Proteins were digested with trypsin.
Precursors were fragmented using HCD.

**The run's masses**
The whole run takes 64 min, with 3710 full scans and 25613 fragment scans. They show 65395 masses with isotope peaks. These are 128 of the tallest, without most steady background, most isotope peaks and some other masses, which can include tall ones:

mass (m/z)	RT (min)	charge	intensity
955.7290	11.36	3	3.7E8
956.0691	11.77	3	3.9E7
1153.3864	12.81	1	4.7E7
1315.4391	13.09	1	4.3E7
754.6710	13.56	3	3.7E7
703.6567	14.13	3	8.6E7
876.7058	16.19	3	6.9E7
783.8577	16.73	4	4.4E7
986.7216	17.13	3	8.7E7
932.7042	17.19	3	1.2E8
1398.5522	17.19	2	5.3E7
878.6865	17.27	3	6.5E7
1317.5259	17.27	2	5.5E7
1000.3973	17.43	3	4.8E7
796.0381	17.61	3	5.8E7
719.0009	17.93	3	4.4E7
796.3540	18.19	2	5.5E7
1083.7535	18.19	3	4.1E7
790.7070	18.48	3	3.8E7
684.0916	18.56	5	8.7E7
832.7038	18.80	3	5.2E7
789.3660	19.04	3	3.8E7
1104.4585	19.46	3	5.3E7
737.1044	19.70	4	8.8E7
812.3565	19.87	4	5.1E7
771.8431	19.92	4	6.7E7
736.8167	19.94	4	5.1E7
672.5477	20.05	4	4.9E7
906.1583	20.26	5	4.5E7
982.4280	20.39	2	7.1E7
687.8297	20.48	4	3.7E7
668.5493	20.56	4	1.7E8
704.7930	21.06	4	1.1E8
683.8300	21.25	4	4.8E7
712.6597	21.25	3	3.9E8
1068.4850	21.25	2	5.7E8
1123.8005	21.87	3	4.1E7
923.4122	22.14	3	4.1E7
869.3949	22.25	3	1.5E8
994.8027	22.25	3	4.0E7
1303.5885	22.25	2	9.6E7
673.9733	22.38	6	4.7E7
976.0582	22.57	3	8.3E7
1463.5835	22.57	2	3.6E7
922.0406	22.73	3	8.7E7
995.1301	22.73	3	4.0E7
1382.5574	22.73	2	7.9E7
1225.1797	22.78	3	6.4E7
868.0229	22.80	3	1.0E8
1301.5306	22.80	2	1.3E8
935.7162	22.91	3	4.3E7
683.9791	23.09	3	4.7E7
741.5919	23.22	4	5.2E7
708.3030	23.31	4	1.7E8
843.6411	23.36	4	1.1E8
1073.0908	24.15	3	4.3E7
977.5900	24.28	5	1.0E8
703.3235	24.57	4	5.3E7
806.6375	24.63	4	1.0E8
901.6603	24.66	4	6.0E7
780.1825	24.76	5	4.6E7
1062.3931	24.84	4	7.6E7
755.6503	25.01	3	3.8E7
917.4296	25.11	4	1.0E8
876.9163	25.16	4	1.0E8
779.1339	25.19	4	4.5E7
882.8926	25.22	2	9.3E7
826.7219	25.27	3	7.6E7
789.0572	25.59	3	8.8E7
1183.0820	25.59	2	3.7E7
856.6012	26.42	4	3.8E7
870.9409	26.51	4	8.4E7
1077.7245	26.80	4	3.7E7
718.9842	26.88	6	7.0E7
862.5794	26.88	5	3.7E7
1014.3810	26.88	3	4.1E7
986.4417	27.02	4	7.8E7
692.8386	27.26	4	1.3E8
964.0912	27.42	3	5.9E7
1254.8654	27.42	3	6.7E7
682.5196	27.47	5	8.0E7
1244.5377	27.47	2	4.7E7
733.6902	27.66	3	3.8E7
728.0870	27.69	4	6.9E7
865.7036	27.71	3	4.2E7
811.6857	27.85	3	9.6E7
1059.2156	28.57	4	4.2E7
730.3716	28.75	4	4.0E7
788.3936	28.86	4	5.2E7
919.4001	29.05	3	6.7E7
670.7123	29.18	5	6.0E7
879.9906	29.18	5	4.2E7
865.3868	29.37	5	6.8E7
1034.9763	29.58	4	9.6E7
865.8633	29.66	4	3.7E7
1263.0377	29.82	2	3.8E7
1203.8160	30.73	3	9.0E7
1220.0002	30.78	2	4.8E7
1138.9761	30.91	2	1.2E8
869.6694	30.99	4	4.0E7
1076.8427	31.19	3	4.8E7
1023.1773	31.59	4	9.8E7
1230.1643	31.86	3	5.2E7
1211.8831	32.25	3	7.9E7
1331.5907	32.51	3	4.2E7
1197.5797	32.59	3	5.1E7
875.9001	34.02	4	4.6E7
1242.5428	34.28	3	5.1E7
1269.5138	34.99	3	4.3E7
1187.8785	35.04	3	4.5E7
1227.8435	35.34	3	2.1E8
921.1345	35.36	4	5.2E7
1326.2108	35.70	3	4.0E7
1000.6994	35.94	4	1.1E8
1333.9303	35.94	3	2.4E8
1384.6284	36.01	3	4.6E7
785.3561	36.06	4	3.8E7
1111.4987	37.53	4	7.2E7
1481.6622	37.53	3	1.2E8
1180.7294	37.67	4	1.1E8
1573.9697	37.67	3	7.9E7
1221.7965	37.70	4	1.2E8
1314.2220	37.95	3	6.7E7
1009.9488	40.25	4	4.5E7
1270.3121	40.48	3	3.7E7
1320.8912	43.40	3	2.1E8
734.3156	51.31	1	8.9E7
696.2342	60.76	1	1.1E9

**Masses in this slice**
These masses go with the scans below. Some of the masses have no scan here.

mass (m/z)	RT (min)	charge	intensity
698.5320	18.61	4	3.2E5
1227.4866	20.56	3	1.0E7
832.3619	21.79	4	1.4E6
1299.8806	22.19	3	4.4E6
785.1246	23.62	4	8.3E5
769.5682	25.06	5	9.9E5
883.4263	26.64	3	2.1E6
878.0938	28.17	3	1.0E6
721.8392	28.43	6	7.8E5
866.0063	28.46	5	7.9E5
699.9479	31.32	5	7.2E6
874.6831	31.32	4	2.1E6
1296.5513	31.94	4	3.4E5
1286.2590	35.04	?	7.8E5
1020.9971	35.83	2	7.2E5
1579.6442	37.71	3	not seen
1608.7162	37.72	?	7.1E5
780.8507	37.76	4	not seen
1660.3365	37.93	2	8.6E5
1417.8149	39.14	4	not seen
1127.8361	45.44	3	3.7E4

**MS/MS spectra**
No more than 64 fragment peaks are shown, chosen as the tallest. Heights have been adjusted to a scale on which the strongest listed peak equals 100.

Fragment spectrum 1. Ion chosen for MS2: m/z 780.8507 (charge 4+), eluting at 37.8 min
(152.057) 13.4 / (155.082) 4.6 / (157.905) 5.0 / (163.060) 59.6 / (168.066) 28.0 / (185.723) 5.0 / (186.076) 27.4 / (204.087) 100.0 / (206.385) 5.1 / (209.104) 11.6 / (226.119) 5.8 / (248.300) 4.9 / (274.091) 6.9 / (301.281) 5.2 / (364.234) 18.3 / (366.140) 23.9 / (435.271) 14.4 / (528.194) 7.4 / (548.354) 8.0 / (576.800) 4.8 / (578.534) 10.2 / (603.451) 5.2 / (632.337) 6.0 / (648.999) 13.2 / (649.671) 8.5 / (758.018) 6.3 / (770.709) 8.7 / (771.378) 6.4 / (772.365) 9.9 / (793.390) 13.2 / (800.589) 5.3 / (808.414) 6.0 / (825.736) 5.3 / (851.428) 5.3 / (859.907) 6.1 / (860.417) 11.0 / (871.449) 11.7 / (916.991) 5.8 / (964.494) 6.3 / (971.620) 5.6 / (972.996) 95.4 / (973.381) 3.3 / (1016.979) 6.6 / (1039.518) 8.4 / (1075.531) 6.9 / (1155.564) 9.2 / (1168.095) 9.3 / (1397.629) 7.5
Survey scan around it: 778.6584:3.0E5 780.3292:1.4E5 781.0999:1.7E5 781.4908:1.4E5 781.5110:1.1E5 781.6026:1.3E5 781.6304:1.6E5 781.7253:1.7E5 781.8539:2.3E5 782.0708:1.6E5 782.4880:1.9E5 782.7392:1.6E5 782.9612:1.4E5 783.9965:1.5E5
Peak labels: ox HexNAc-2H2O 168.066 | ox HexNAc-H2O 186.076 | ox HexNAc 204.087 | int. HA 209.104 | b3 364.234 | ox HexHexNAc 366.140 | b4 435.271 | ox Hex2HexNAc 528.194 | b5 548.354 | b11++ 576.800 | Y1+++ 648.999 | Y3+++ 770.709 | Y0++ 871.449 | Y1++ 972.996 | b10 1039.518 | Y3++ 1155.564
Peptide call: LLHALGGDDFLGMLN[Glycan:HexNAc2Hex6]R
Probability: 90%
Lower-ranked matches: none

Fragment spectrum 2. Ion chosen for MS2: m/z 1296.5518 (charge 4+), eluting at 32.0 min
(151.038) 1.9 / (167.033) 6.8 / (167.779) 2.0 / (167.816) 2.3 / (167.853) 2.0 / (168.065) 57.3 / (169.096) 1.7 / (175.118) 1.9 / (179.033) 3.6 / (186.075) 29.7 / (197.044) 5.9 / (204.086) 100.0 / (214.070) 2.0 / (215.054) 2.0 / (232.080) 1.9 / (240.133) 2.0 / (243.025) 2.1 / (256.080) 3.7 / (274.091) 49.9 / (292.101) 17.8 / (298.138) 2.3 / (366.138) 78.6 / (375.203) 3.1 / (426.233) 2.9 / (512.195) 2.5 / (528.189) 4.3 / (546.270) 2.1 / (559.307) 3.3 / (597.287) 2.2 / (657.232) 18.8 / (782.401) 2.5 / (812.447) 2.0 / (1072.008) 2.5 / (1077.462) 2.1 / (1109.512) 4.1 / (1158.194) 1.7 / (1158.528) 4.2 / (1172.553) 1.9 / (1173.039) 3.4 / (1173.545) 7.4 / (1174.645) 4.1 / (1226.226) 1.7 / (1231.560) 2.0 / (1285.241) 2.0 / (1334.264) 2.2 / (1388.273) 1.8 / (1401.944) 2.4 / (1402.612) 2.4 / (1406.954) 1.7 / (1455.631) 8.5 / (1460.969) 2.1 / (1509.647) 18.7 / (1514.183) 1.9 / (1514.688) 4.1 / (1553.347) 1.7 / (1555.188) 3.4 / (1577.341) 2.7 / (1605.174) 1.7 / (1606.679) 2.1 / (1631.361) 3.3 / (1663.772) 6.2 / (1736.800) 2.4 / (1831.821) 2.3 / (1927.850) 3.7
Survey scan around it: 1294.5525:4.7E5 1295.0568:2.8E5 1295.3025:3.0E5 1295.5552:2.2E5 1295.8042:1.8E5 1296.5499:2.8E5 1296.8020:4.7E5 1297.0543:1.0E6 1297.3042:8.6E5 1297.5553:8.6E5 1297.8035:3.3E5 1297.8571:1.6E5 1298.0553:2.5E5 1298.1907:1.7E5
Peak labels: none
Peptide call: none found

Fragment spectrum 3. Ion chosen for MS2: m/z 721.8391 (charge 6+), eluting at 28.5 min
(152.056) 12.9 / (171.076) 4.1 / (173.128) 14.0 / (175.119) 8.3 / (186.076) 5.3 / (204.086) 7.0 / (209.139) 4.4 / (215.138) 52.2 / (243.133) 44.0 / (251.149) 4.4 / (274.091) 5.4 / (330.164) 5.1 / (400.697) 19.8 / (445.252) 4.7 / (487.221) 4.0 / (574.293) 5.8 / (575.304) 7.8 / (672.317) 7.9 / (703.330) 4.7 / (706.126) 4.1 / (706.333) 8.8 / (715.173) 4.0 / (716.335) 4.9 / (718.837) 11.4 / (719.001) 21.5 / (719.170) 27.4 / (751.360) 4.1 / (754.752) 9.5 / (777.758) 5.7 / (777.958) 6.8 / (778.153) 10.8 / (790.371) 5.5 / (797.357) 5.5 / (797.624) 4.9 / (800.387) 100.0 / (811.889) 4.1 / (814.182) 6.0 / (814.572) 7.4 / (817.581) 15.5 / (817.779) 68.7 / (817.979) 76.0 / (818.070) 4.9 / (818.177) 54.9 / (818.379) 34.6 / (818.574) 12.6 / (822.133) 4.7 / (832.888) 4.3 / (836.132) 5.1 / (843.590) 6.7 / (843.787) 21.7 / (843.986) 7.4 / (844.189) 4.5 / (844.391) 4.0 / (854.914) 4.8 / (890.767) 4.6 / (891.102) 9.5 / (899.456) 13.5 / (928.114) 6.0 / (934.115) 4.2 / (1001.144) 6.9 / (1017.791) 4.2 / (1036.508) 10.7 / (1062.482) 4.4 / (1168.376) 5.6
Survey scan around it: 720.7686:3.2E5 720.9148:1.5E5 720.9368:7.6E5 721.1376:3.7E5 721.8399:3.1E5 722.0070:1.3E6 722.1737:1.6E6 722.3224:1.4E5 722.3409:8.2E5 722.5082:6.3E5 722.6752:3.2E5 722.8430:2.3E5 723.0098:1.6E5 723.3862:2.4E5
Peak labels: y1 175.119 | a2 215.138 | b2 243.133 | b3 330.164 | y7++ 400.697 | y4 445.252 | y5 574.293 | y10++ 575.304 | b6 672.317 | y6 703.330 | parent-H2O^6 718.837 | parent-NH3^6 719.001 | parent-NH3^6 isotope 719.170 | y14++ 790.371 | y7 800.387 | y24+++ 890.767 | y24+++ isotope 891.102 | y8 899.456 | y9 1036.508
Peptide call: LESIDNHSSTGGQSDQGYGSKDELIKDDAEIHVPEEQAAR
Probability: 90%
Lower-ranked matches: none

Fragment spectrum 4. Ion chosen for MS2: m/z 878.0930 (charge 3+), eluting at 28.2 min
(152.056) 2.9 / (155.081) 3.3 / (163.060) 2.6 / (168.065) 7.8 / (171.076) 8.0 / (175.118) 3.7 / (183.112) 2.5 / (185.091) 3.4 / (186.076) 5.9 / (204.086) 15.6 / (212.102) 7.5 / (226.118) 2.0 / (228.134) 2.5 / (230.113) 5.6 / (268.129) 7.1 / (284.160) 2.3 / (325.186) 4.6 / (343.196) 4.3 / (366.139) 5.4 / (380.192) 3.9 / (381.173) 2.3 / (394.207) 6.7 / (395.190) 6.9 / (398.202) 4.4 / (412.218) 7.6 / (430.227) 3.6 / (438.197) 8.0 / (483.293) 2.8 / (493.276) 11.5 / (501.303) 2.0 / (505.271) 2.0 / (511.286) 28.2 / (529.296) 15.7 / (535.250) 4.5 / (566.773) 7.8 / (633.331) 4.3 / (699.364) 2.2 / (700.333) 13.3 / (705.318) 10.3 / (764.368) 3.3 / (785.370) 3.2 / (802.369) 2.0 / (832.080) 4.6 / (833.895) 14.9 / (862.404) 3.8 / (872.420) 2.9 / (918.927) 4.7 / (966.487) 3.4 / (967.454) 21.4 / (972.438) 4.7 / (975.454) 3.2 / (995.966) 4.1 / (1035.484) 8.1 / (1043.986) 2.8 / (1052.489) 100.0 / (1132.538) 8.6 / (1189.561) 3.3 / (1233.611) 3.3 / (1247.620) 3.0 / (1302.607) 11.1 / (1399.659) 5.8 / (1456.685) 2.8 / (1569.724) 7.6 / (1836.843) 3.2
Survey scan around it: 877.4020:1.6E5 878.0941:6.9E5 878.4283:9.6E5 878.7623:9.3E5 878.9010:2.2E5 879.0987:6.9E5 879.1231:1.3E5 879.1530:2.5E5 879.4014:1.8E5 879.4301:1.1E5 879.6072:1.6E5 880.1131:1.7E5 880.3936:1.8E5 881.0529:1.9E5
Peak labels: int. GP 155.081 | int. P[Oxidation]G 171.076 | y1 175.118 | b2-H2O 212.102 | b2 230.113 | int. P[Oxidation]GP 268.129 | b3-H2O 325.186 | b3 343.196 | int. P[Oxidation]GPP[Oxidation] 381.173 | b4-H2O 412.218 | b4 430.227 | int. P[Oxidation]GPP[Oxidation]G 438.197 | a5 501.303 | y5 505.271 | b5-H2O 511.286 | b5 529.296 | int. P[Oxidation]GPP[Oxidation]GP 535.250 | y12++ 566.773 | y7 633.331 | b7 699.364 | y15++ 700.333 | y8 764.368 | y17++ 785.370 | y18++ 833.895 | y19++ 862.404 | parent-NH3+++ 872.420 | y20++ 918.927 | b10 966.487 | y21++ 967.454 | y22++ 995.966 | y11 1035.484 | y23++ 1052.489 | y12 1132.538 | y13 1189.561 | b13 1233.611 | y14 1302.607 | y15 1399.659 | y16 1456.685 | y17 1569.724 | y20 1836.843
Peptide call: QTISVP[Oxidation]GPP[Oxidation]GPP[Oxidation]GPP[Oxidation]GPP[Oxidation]GTMGASSGVR
Probability: 75%
Lower-ranked matches: none

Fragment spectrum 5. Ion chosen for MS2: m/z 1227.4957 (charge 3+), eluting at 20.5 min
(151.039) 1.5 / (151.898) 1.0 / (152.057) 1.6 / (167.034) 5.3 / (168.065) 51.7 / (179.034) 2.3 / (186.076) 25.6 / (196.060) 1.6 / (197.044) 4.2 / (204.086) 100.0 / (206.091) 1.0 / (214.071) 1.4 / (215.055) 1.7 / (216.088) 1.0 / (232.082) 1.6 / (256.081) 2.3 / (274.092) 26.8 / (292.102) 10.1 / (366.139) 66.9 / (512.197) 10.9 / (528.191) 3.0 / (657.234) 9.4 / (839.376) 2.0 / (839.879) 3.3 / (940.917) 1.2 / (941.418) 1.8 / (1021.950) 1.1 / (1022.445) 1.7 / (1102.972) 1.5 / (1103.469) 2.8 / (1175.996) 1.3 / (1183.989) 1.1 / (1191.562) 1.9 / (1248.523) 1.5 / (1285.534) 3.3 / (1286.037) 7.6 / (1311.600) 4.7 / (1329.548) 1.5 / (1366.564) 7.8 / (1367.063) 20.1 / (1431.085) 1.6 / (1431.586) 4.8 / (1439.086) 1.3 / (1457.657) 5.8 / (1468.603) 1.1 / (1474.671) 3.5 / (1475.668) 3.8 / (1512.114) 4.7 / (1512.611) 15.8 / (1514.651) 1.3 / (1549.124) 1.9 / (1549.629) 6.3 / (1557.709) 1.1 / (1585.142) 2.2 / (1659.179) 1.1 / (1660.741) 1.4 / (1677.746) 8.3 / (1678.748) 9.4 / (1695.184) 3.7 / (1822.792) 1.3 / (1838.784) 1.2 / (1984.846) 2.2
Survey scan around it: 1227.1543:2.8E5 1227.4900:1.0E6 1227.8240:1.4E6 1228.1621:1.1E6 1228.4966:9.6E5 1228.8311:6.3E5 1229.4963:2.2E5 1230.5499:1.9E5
Peak labels: none
Peptide call: no peptide assigned

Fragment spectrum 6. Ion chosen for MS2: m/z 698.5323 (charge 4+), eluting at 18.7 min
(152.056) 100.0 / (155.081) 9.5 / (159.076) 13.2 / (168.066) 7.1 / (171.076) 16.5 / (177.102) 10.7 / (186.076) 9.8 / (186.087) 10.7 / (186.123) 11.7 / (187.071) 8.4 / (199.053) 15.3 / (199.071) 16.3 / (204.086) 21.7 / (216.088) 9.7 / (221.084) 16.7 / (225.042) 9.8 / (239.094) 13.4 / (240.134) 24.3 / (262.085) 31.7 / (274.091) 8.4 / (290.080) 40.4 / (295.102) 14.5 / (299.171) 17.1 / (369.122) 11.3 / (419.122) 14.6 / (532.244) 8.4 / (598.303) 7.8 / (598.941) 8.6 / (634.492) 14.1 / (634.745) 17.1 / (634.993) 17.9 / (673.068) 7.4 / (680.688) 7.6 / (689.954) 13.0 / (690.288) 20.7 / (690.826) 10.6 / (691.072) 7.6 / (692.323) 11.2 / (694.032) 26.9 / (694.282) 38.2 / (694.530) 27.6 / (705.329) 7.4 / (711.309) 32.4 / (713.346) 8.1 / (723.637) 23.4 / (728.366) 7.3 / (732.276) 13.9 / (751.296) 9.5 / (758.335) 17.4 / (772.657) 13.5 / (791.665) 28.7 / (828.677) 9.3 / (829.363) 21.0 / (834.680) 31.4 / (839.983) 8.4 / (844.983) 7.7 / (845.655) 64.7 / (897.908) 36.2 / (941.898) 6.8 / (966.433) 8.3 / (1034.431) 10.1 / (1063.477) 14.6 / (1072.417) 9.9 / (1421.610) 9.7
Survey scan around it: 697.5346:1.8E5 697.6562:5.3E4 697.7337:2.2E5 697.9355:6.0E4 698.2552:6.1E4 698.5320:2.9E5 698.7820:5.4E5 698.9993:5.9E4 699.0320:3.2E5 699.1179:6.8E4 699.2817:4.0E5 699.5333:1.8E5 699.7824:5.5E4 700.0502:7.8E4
Peak labels: a2 262.085 | b2 290.080 | b3 419.122 | y9++ 532.244 | y5 598.303 | y18+++ 689.954 | y18+++ isotope 690.288 | parent-H2O++++ 694.032 | parent-H2O++++ isotope 694.282 | parent-H2O++++ 2nd isotope 694.530 | y12++ 711.309 | y19+++ 723.637 | y6 758.335 | y20+++ 772.657 | y21+++ 791.665 | y7 829.363 | y22+++ 834.680 | y8 966.433 | y18++ 1034.431 | y9 1063.477 | y12 1421.610
Peptide call: C[Carbamidomethyl]EEGFTGEDC[Carbamidomethyl]GKPTC[Carbamidomethyl]PHAC[Carbamidomethyl]HTQGR
Probability: 90%
Lower-ranked matches: none

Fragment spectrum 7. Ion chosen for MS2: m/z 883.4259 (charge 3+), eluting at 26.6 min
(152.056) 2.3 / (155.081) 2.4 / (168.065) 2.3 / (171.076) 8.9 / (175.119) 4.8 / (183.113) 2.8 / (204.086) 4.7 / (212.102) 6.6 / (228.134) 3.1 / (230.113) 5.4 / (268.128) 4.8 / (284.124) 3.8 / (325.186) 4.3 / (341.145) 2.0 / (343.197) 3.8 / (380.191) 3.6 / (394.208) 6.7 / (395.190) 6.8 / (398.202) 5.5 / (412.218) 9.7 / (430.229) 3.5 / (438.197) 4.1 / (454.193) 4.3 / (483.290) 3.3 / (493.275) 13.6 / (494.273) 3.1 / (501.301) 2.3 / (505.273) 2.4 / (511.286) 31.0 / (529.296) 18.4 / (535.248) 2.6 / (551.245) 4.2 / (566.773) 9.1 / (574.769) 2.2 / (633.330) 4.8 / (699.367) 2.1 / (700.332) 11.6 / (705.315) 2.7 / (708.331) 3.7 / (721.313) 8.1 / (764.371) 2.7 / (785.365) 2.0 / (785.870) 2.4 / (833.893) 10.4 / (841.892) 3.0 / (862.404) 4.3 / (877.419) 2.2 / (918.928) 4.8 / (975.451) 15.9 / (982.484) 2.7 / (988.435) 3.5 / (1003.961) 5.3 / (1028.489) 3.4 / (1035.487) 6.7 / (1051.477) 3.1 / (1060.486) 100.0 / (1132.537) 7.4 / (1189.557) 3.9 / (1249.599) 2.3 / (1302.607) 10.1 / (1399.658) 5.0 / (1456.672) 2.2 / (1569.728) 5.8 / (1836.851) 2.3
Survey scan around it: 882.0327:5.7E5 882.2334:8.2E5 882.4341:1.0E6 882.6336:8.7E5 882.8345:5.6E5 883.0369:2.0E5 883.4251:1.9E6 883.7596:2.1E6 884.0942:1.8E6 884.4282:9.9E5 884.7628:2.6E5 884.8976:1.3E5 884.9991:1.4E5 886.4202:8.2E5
Peak labels: int. GP 155.081 | int. P[Oxidation]G 171.076 | y1 175.119 | b2-H2O 212.102 | b2 230.113 | int. P[Oxidation]GP 268.128 | int. P[Oxidation]GP[Oxidation] 284.124 | b3-H2O 325.186 | int. GP[Oxidation]P[Oxidation]G 341.145 | b3 343.197 | b4-H2O 412.218 | b4 430.229 | int. P[Oxidation]GPP[Oxidation]G 438.197 | int. P[Oxidation]GP[Oxidation]P[Oxidation]G 454.193 | a5 501.301 | y5 505.273 | b5-H2O 511.286 | b5 529.296 | int. P[Oxidation]GPP[Oxidation]GP 535.248 | int. P[Oxidation]GP[Oxidation]P[Oxidation]GP 551.245 | y12++ 566.773 | y7 633.330 | b7 699.367 | y15++ 700.332 | y8 764.371 | y17++ 785.365 | y17++ isotope 785.870 | y18++ 833.893 | y19++ 862.404 | parent-H2O+++ 877.419 | y20++ 918.928 | y21++ 975.451 | b10 982.484 | y22++ 1003.961 | y11 1035.487 | y23-H2O++ 1051.477 | y23++ 1060.486 | y12 1132.537 | y13 1189.557 | b13 1249.599 | y14 1302.607 | y15 1399.658 | y16 1456.672 | y17 1569.728 | y20 1836.851
Peptide call: QTISVP[Oxidation]GP[Oxidation]P[Oxidation]GPP[Oxidation]GPP[Oxidation]GPP[Oxidation]GTMGASSGVR
Probability: 75%
Lower-ranked matches: none

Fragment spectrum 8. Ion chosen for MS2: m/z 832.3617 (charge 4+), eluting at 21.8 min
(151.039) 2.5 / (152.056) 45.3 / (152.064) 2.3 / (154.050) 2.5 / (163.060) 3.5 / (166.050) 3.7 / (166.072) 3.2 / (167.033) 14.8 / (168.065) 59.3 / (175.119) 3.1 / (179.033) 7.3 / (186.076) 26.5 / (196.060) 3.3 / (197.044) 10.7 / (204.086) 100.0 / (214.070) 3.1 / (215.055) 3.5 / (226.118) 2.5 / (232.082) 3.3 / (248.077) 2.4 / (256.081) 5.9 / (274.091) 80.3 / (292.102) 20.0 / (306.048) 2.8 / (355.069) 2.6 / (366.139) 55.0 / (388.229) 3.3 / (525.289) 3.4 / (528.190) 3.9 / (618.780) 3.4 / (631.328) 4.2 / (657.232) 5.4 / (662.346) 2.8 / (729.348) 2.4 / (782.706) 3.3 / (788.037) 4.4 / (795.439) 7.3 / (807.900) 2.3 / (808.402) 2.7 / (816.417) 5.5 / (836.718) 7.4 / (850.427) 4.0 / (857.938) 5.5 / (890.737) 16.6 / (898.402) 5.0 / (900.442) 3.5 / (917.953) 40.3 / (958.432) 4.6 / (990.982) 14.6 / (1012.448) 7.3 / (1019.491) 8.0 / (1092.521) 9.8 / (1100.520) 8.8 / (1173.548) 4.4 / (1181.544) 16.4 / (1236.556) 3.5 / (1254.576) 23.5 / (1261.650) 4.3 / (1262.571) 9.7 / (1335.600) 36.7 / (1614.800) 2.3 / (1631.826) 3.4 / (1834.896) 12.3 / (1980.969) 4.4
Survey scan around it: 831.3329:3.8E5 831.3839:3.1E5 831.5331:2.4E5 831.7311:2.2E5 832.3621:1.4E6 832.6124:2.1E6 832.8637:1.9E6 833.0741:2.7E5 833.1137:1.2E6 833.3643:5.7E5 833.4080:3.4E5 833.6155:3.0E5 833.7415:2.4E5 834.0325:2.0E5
Peak labels: ox HexNAc-2H2O 168.065 | y1 175.119 | ox HexNAc-H2O 186.076 | ox HexNAc 204.086 | ox NeuAc-H2O 274.091 | ox NeuAc 292.102 | ox HexHexNAc 366.139 | y3 388.229 | y4 525.289 | ox Hex2HexNAc 528.190 | ox HexHexNAcNeuAc 657.232 | y5 662.346 | Y4+++ 788.037 | Y0++ 816.417 | y7 850.427 | Y1++ 917.953 | Y1+Fuc++ 990.982 | Y2++ 1019.491 | Y2+Fuc++ 1092.521 | Y3++ 1100.520 | Y4++ 1181.544 | Y5++ 1262.571 | Y0 1631.826 | Y1 1834.896 | Y1+Fuc 1980.969
Peptide call: DLGPTLAN[Glycan:HexNAc3Hex4Fuc1NeuAc1]STHHNVR
Probability: 90%
Lower-ranked matches: none

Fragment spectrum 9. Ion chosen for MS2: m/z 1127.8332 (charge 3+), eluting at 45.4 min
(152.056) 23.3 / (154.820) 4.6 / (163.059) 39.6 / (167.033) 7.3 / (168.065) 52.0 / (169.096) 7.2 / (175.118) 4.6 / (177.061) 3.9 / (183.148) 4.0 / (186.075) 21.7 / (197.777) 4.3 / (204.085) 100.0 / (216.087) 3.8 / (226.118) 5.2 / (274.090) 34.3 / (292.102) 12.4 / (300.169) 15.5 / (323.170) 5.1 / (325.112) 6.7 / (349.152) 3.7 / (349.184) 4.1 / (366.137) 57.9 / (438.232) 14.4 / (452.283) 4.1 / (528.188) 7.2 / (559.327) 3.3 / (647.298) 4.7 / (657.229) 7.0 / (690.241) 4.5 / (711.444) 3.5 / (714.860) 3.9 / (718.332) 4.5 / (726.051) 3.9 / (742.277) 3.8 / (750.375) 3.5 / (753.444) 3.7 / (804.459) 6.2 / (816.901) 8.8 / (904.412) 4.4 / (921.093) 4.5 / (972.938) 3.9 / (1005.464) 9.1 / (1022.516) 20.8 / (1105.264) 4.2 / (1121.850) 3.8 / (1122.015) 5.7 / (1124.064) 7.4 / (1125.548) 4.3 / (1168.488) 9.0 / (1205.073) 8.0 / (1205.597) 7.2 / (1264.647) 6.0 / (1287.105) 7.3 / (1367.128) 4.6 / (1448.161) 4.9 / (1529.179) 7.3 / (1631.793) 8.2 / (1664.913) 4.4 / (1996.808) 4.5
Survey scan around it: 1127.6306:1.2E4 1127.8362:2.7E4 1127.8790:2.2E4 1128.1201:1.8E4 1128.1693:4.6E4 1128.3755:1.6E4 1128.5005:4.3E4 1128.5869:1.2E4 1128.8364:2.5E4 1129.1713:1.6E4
Peak labels: ox HexNAc-2H2O 168.065 | y1 175.118 | ox HexNAc-H2O 186.075 | ox HexNAc 204.085 | b2 300.169 | ox HexHexNAc 366.137 | ox Hex2HexNAc 528.188 | y5 647.298 | y12++ 714.860 | y6 718.332 | y7 904.412 | y8 1005.464 | Y1++ 1022.516 | Y2++ 1124.064 | Y3++ 1205.073 | Y5++ 1367.128
Peptide call: LWLPVNLTWADLEDR, glycosylated (about 1541 Da of glycan, composition uncertain)
Probability: 90%
Lower-ranked matches: none

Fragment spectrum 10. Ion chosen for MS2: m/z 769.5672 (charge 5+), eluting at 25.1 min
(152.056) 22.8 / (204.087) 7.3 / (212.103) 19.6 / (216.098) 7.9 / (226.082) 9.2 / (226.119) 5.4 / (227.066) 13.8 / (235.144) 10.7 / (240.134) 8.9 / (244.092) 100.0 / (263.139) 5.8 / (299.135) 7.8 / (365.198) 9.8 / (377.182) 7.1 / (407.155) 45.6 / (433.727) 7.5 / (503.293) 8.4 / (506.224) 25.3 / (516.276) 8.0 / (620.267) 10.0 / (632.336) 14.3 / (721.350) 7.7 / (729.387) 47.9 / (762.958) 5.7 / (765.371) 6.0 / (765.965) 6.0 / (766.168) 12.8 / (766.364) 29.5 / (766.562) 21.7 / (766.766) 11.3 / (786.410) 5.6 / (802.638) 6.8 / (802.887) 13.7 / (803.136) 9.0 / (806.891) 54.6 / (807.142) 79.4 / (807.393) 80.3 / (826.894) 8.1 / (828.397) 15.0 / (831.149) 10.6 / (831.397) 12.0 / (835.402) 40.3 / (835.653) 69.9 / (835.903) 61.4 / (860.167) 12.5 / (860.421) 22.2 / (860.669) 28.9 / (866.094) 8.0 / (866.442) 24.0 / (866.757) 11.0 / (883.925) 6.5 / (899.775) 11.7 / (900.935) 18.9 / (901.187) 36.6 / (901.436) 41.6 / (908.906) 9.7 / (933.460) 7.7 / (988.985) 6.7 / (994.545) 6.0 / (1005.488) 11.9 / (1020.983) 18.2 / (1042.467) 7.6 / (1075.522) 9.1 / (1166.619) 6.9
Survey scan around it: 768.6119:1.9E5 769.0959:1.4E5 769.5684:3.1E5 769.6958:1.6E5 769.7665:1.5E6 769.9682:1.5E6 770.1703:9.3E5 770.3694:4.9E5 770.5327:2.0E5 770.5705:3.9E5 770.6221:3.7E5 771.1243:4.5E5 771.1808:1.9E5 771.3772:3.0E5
Peak labels: a2 216.098 | b2-H2O 226.082 | b2-NH3 227.066 | b2 244.092 | int. PNS 299.135 | y6++ 365.198 | int. YVN 377.182 | b3 407.155 | y7++ 433.727 | y4 503.293 | b4 506.224 | b5 620.267 | y5 632.336 | y6 729.387 | parent-H2O^5 765.965 | parent-NH3^5 766.168 | parent-NH3^5 isotope 766.364 | parent-NH3^5 2nd isotope 766.562 | parent-NH3^5 3rd isotope 766.766 | y21+++ 828.397 | y22+++ 866.094 | y7 866.442 | y23+++ 899.775 | y24+++ 933.460 | y17-CH4SO++ 988.985 | y8 994.545 | y17++ 1020.983 | y28+++ 1075.522
Peptide call: DQYVNPNSQTTLGQEKPSEQEM[Oxidation]SEIKHPETINR
Probability: 90%
Lower-ranked matches: none

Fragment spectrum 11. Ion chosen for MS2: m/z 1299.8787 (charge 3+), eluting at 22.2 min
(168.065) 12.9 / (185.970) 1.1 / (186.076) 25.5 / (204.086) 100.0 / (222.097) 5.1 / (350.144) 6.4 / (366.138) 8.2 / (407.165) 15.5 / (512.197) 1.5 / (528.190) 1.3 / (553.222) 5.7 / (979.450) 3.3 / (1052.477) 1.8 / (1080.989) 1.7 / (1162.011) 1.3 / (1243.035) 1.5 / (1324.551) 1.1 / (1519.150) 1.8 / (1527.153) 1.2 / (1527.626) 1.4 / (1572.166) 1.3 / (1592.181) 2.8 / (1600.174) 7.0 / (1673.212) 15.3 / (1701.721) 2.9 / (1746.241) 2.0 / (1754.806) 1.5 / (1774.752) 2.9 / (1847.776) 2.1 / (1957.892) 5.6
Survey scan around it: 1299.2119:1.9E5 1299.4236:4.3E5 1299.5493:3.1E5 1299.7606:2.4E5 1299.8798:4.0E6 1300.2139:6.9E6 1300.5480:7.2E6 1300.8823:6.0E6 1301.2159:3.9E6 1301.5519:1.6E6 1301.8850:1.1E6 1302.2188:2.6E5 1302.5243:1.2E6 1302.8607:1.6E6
Peak labels: none
Peptide call: unidentified

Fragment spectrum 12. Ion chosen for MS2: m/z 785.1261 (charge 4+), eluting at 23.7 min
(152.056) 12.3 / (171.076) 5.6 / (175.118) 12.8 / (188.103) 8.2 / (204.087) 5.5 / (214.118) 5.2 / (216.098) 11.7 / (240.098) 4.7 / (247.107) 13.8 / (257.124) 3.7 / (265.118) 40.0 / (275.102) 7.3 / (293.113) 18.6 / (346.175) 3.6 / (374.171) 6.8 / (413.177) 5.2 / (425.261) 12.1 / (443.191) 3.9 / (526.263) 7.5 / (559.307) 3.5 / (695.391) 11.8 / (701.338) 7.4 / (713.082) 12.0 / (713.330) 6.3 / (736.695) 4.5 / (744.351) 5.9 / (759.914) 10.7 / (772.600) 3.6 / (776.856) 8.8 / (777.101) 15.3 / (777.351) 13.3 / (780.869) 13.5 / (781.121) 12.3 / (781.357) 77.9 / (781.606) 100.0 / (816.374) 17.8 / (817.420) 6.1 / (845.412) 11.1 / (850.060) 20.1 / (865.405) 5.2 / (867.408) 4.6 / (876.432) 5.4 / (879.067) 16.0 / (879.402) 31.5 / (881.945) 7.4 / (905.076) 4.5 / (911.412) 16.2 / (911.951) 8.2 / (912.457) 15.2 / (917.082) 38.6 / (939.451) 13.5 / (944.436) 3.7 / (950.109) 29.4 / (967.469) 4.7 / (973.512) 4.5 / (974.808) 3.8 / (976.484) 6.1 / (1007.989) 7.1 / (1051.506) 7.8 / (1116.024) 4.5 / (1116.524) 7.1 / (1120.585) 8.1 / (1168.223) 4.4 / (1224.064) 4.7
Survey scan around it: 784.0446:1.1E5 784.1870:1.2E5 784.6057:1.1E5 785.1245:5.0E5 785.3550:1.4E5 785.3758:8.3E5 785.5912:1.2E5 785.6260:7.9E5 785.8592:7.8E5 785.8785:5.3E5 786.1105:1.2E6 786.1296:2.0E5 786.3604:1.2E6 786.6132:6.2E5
Peak labels: a2 188.103 | b2 216.098 | y5++ 346.175 | b4-H2O 413.177 | b5-H2O 526.263 | parent-NH3++++ 780.869 | parent-NH3++++ isotope 781.121 | y7 845.412 | y23+++ 865.405 | y15++ 876.432 | y16++ 911.951 | y16++ isotope 912.457 | y17-NH3++ 967.469 | y8 973.512 | y26+++ 974.808 | b23++ 1224.064
Peptide call: NTNTINN[Deamidated]GTQQQAQSM[Oxidation]TTTIKPGDDWKK
Probability: 65%
Lower-ranked matches: NTNTIN[Deamidated]NGTQQQAQSM[Oxidation]TTTIKPGDDWKK, 10%; NTNTINNGTQQQ[Deamidated]AQSM[Oxidation]TTTIKPGDDWKK, 5%
The doubt is over which residue is modified.

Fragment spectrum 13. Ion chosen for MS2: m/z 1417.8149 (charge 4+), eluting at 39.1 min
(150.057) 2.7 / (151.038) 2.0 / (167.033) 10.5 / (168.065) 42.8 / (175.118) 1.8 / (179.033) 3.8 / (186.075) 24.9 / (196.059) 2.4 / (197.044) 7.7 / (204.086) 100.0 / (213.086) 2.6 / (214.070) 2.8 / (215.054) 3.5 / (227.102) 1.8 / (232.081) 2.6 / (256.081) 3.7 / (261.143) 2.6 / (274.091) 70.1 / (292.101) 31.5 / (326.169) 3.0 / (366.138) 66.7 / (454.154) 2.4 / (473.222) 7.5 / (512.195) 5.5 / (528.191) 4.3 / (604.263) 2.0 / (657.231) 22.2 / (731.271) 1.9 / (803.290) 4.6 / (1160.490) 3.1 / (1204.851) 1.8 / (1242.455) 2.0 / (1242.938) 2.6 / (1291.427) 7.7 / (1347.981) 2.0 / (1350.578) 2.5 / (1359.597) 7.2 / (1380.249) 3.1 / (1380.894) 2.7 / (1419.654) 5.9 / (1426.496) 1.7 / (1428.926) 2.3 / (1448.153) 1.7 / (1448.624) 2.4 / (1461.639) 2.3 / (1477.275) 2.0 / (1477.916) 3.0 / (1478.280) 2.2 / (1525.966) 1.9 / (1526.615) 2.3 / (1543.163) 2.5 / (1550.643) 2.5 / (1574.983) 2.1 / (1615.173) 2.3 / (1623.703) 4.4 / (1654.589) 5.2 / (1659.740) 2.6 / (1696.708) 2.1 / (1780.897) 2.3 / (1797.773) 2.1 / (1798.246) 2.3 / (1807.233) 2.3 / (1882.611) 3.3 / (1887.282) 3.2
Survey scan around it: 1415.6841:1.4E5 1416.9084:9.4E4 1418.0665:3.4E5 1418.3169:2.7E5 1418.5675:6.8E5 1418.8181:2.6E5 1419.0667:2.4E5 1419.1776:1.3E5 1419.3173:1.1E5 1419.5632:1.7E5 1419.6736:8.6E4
Peak labels: none
Peptide call: unassigned

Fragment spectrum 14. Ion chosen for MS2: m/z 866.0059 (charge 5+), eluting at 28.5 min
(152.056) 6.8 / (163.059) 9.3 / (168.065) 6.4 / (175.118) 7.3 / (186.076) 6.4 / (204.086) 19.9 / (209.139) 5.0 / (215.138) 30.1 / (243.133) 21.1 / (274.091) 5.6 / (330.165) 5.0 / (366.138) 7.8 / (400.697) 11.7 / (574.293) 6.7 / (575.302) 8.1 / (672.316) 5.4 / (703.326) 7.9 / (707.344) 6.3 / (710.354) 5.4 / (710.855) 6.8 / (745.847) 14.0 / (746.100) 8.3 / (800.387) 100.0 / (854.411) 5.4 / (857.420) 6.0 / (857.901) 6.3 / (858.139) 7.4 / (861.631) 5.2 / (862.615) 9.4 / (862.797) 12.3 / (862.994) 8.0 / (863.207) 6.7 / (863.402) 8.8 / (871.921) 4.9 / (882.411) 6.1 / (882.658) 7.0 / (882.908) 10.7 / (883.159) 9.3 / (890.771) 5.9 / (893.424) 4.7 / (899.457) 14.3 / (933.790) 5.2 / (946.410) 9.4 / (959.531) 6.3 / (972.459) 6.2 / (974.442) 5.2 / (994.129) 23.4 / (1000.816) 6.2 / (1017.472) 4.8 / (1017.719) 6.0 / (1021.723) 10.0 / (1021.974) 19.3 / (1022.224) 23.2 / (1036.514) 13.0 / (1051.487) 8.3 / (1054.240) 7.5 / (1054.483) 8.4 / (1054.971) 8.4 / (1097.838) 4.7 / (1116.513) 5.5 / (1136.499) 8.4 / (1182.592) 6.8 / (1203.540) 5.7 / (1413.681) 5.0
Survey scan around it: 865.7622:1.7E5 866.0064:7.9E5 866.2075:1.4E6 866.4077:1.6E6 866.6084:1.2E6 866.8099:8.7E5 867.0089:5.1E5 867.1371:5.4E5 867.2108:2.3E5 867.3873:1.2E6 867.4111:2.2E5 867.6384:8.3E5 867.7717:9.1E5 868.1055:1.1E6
Same neutral mass as scan 3, in a different charge state and at about the same time. The peaks in common include scan 3's y1, y5, y7, y7++, y8, y9, y10++ and y24+++.
Peak labels: y1 175.118 | a2 215.138 | b2 243.133 | b3 330.165 | y7++ 400.697 | y5 574.293 | y10++ 575.302 | b6 672.316 | y7 800.387 | y15++ 854.411 | y24+++ 890.771 | y8 899.457 | y27+++ 1000.816 | y9 1036.514
Peptide call: LESIDNHSSTGGQSDQGYGSKDELIKDDAEIHVPEEQAAR
Probability: 90%
Lower-ranked matches: none

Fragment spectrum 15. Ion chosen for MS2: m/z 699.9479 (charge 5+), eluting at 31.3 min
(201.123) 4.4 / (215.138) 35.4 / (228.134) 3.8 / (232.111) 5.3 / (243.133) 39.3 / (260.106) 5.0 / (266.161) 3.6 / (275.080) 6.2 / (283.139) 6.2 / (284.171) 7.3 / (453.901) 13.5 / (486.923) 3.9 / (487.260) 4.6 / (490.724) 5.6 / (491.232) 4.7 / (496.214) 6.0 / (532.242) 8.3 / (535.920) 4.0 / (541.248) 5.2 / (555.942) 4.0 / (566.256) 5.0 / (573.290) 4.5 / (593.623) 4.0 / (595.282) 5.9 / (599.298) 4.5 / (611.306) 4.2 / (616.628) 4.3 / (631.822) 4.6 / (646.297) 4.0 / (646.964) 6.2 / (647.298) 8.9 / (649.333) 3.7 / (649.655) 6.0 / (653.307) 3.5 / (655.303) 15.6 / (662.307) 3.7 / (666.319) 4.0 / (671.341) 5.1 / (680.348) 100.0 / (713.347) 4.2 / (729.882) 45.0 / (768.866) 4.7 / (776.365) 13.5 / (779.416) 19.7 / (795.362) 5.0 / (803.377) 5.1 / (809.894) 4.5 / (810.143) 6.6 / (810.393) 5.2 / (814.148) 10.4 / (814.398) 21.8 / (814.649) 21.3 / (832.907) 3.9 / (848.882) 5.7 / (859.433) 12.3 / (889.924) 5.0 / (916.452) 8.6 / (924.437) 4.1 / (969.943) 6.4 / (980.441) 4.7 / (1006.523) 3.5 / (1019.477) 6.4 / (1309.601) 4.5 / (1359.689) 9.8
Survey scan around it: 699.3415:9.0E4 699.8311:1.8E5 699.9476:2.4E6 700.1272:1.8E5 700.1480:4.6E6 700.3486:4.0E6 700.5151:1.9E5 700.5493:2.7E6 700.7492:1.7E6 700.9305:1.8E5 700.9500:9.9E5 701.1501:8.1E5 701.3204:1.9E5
Peak labels: int. VT 201.123 | a2 215.138 | int. LN 228.134 | int. C[Carbamidomethyl]V-CO 232.111 | b2 243.133 | int. C[Carbamidomethyl]V 260.106 | y2-H2O 266.161 | int. NC[Carbamidomethyl] 275.080 | int. PGQ 283.139 | y2 284.171 | y12+++ 453.901 | y13+++ 486.923 | y13+++ isotope 487.260 | int. PGQAH 491.232 | int. PSSSH 496.214 | y15+++ 573.290 | int. PSSSHV 595.282 | y16+++ 611.306 | y11++ 631.822 | b13-H2O++ 653.307 | b13++ 662.307 | y12-H2O++ 671.341 | y12++ 680.348 | y13++ 729.882 | b15++ 776.365 | y14++ 779.416 | b16++ 832.907 | y15++ 859.433 | b17++ 889.924 | y16++ 916.452 | b18++ 969.943 | y8 1006.523 | b19++ 1019.477 | y12 1359.689
Peptide call: IEPSSSHVAEGQTLDLNC[Carbamidomethyl]VVPGQAHAQVTWHK
Probability: 90%
Lower-ranked matches: none

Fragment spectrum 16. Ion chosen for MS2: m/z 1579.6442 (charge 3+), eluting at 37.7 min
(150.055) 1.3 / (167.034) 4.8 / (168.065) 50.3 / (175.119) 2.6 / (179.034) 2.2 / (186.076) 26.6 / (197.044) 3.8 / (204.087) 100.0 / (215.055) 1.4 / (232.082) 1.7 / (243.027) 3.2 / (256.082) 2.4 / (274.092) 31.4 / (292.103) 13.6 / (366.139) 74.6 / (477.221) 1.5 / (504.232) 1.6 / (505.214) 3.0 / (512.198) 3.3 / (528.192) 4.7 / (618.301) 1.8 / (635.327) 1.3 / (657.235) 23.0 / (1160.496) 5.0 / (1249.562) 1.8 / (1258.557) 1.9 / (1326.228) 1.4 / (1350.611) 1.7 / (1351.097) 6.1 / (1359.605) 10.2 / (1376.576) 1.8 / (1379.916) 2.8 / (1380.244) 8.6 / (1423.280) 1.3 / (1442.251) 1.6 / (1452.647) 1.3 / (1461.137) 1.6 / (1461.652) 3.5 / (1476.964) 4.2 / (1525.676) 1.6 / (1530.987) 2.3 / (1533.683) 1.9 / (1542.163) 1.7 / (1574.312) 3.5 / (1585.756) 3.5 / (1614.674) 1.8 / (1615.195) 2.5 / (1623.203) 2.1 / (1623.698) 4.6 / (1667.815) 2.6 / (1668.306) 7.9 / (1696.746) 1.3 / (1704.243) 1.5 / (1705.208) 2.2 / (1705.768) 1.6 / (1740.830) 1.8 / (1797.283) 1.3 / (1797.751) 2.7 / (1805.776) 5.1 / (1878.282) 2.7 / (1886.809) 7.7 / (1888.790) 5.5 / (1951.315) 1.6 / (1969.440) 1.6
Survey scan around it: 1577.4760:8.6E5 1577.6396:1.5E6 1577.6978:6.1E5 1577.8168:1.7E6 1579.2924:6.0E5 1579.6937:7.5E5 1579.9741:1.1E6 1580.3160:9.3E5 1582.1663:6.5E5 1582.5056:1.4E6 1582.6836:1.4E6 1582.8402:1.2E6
Peak labels: ox HexNAc-2H2O 168.065 | y1 175.119 | ox HexNAc-H2O 186.076 | ox HexNAc 204.087 | ox NeuAc-H2O 274.092 | ox NeuAc 292.103 | ox HexHexNAc 366.139 | b4-H2O 504.232 | b4-NH3 505.214 | ox HexHexNAcFuc 512.198 | ox Hex2HexNAc 528.192 | b5-NH3 618.301 | b5 635.327 | ox HexHexNAcNeuAc 657.235 | y9 1160.496 | Y1++ 1359.605 | y11 1376.576 | Y2++ 1461.137 | Y3++ 1542.163 | Y4++ 1623.203 | Y4++ isotope 1623.698 | Y5++ 1704.243
Peptide call: QQQHLFGSNVTDC[Carbamidomethyl]SGNFC[Carbamidomethyl]LFR plus an N-glycan of composition HexNAc4Hex6Fuc1NeuAc1 (+2221.788 Da), site not determined
Probability: 90%
Lower-ranked matches: none

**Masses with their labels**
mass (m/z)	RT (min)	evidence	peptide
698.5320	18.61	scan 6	C[Carbamidomethyl]EEGFTGEDC[Carbamidomethyl]GKPTC[Carbamidomethyl]PHAC[Carbamidomethyl]HTQGR
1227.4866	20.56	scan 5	unlabelled
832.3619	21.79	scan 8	DLGPTLAN[Glycan:HexNAc3Hex4Fuc1NeuAc1]STHHNVR
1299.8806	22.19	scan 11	unlabelled
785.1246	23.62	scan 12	NTNTINN[Deamidated]GTQQQAQSM[Oxidation]TTTIKPGDDWKK (site uncertain)
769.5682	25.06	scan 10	DQYVNPNSQTTLGQEKPSEQEM[Oxidation]SEIKHPETINR
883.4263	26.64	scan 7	QTISVP[Oxidation]GP[Oxidation]P[Oxidation]GPP[Oxidation]GPP[Oxidation]GPP[Oxidation]GTMGASSGVR (uncertain)
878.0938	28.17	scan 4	QTISVP[Oxidation]GPP[Oxidation]GPP[Oxidation]GPP[Oxidation]GPP[Oxidation]GTMGASSGVR (uncertain)
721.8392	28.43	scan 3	LESIDNHSSTGGQSDQGYGSKDELIKDDAEIHVPEEQAAR
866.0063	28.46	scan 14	LESIDNHSSTGGQSDQGYGSKDELIKDDAEIHVPEEQAAR
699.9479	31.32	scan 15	IEPSSSHVAEGQTLDLNC[Carbamidomethyl]VVPGQAHAQVTWHK
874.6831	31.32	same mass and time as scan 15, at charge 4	IEPSSSHVAEGQTLDLNC[Carbamidomethyl]VVPGQAHAQVTWHK
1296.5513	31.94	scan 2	unlabelled
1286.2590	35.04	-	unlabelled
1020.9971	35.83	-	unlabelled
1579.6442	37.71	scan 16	QQQHLFGSNVTDC[Carbamidomethyl]SGNFC[Carbamidomethyl]LFR + an N-glycan of composition HexNAc4Hex6Fuc1NeuAc1 (+2221.788 Da) (site open)
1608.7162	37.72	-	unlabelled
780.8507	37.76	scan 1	LLHALGGDDFLGMLN[Glycan:HexNAc2Hex6]R
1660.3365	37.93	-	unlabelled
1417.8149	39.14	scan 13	unlabelled
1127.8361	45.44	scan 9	LWLPVNLTWADLEDR with an N-glycan of about 1541 Da, composition not settled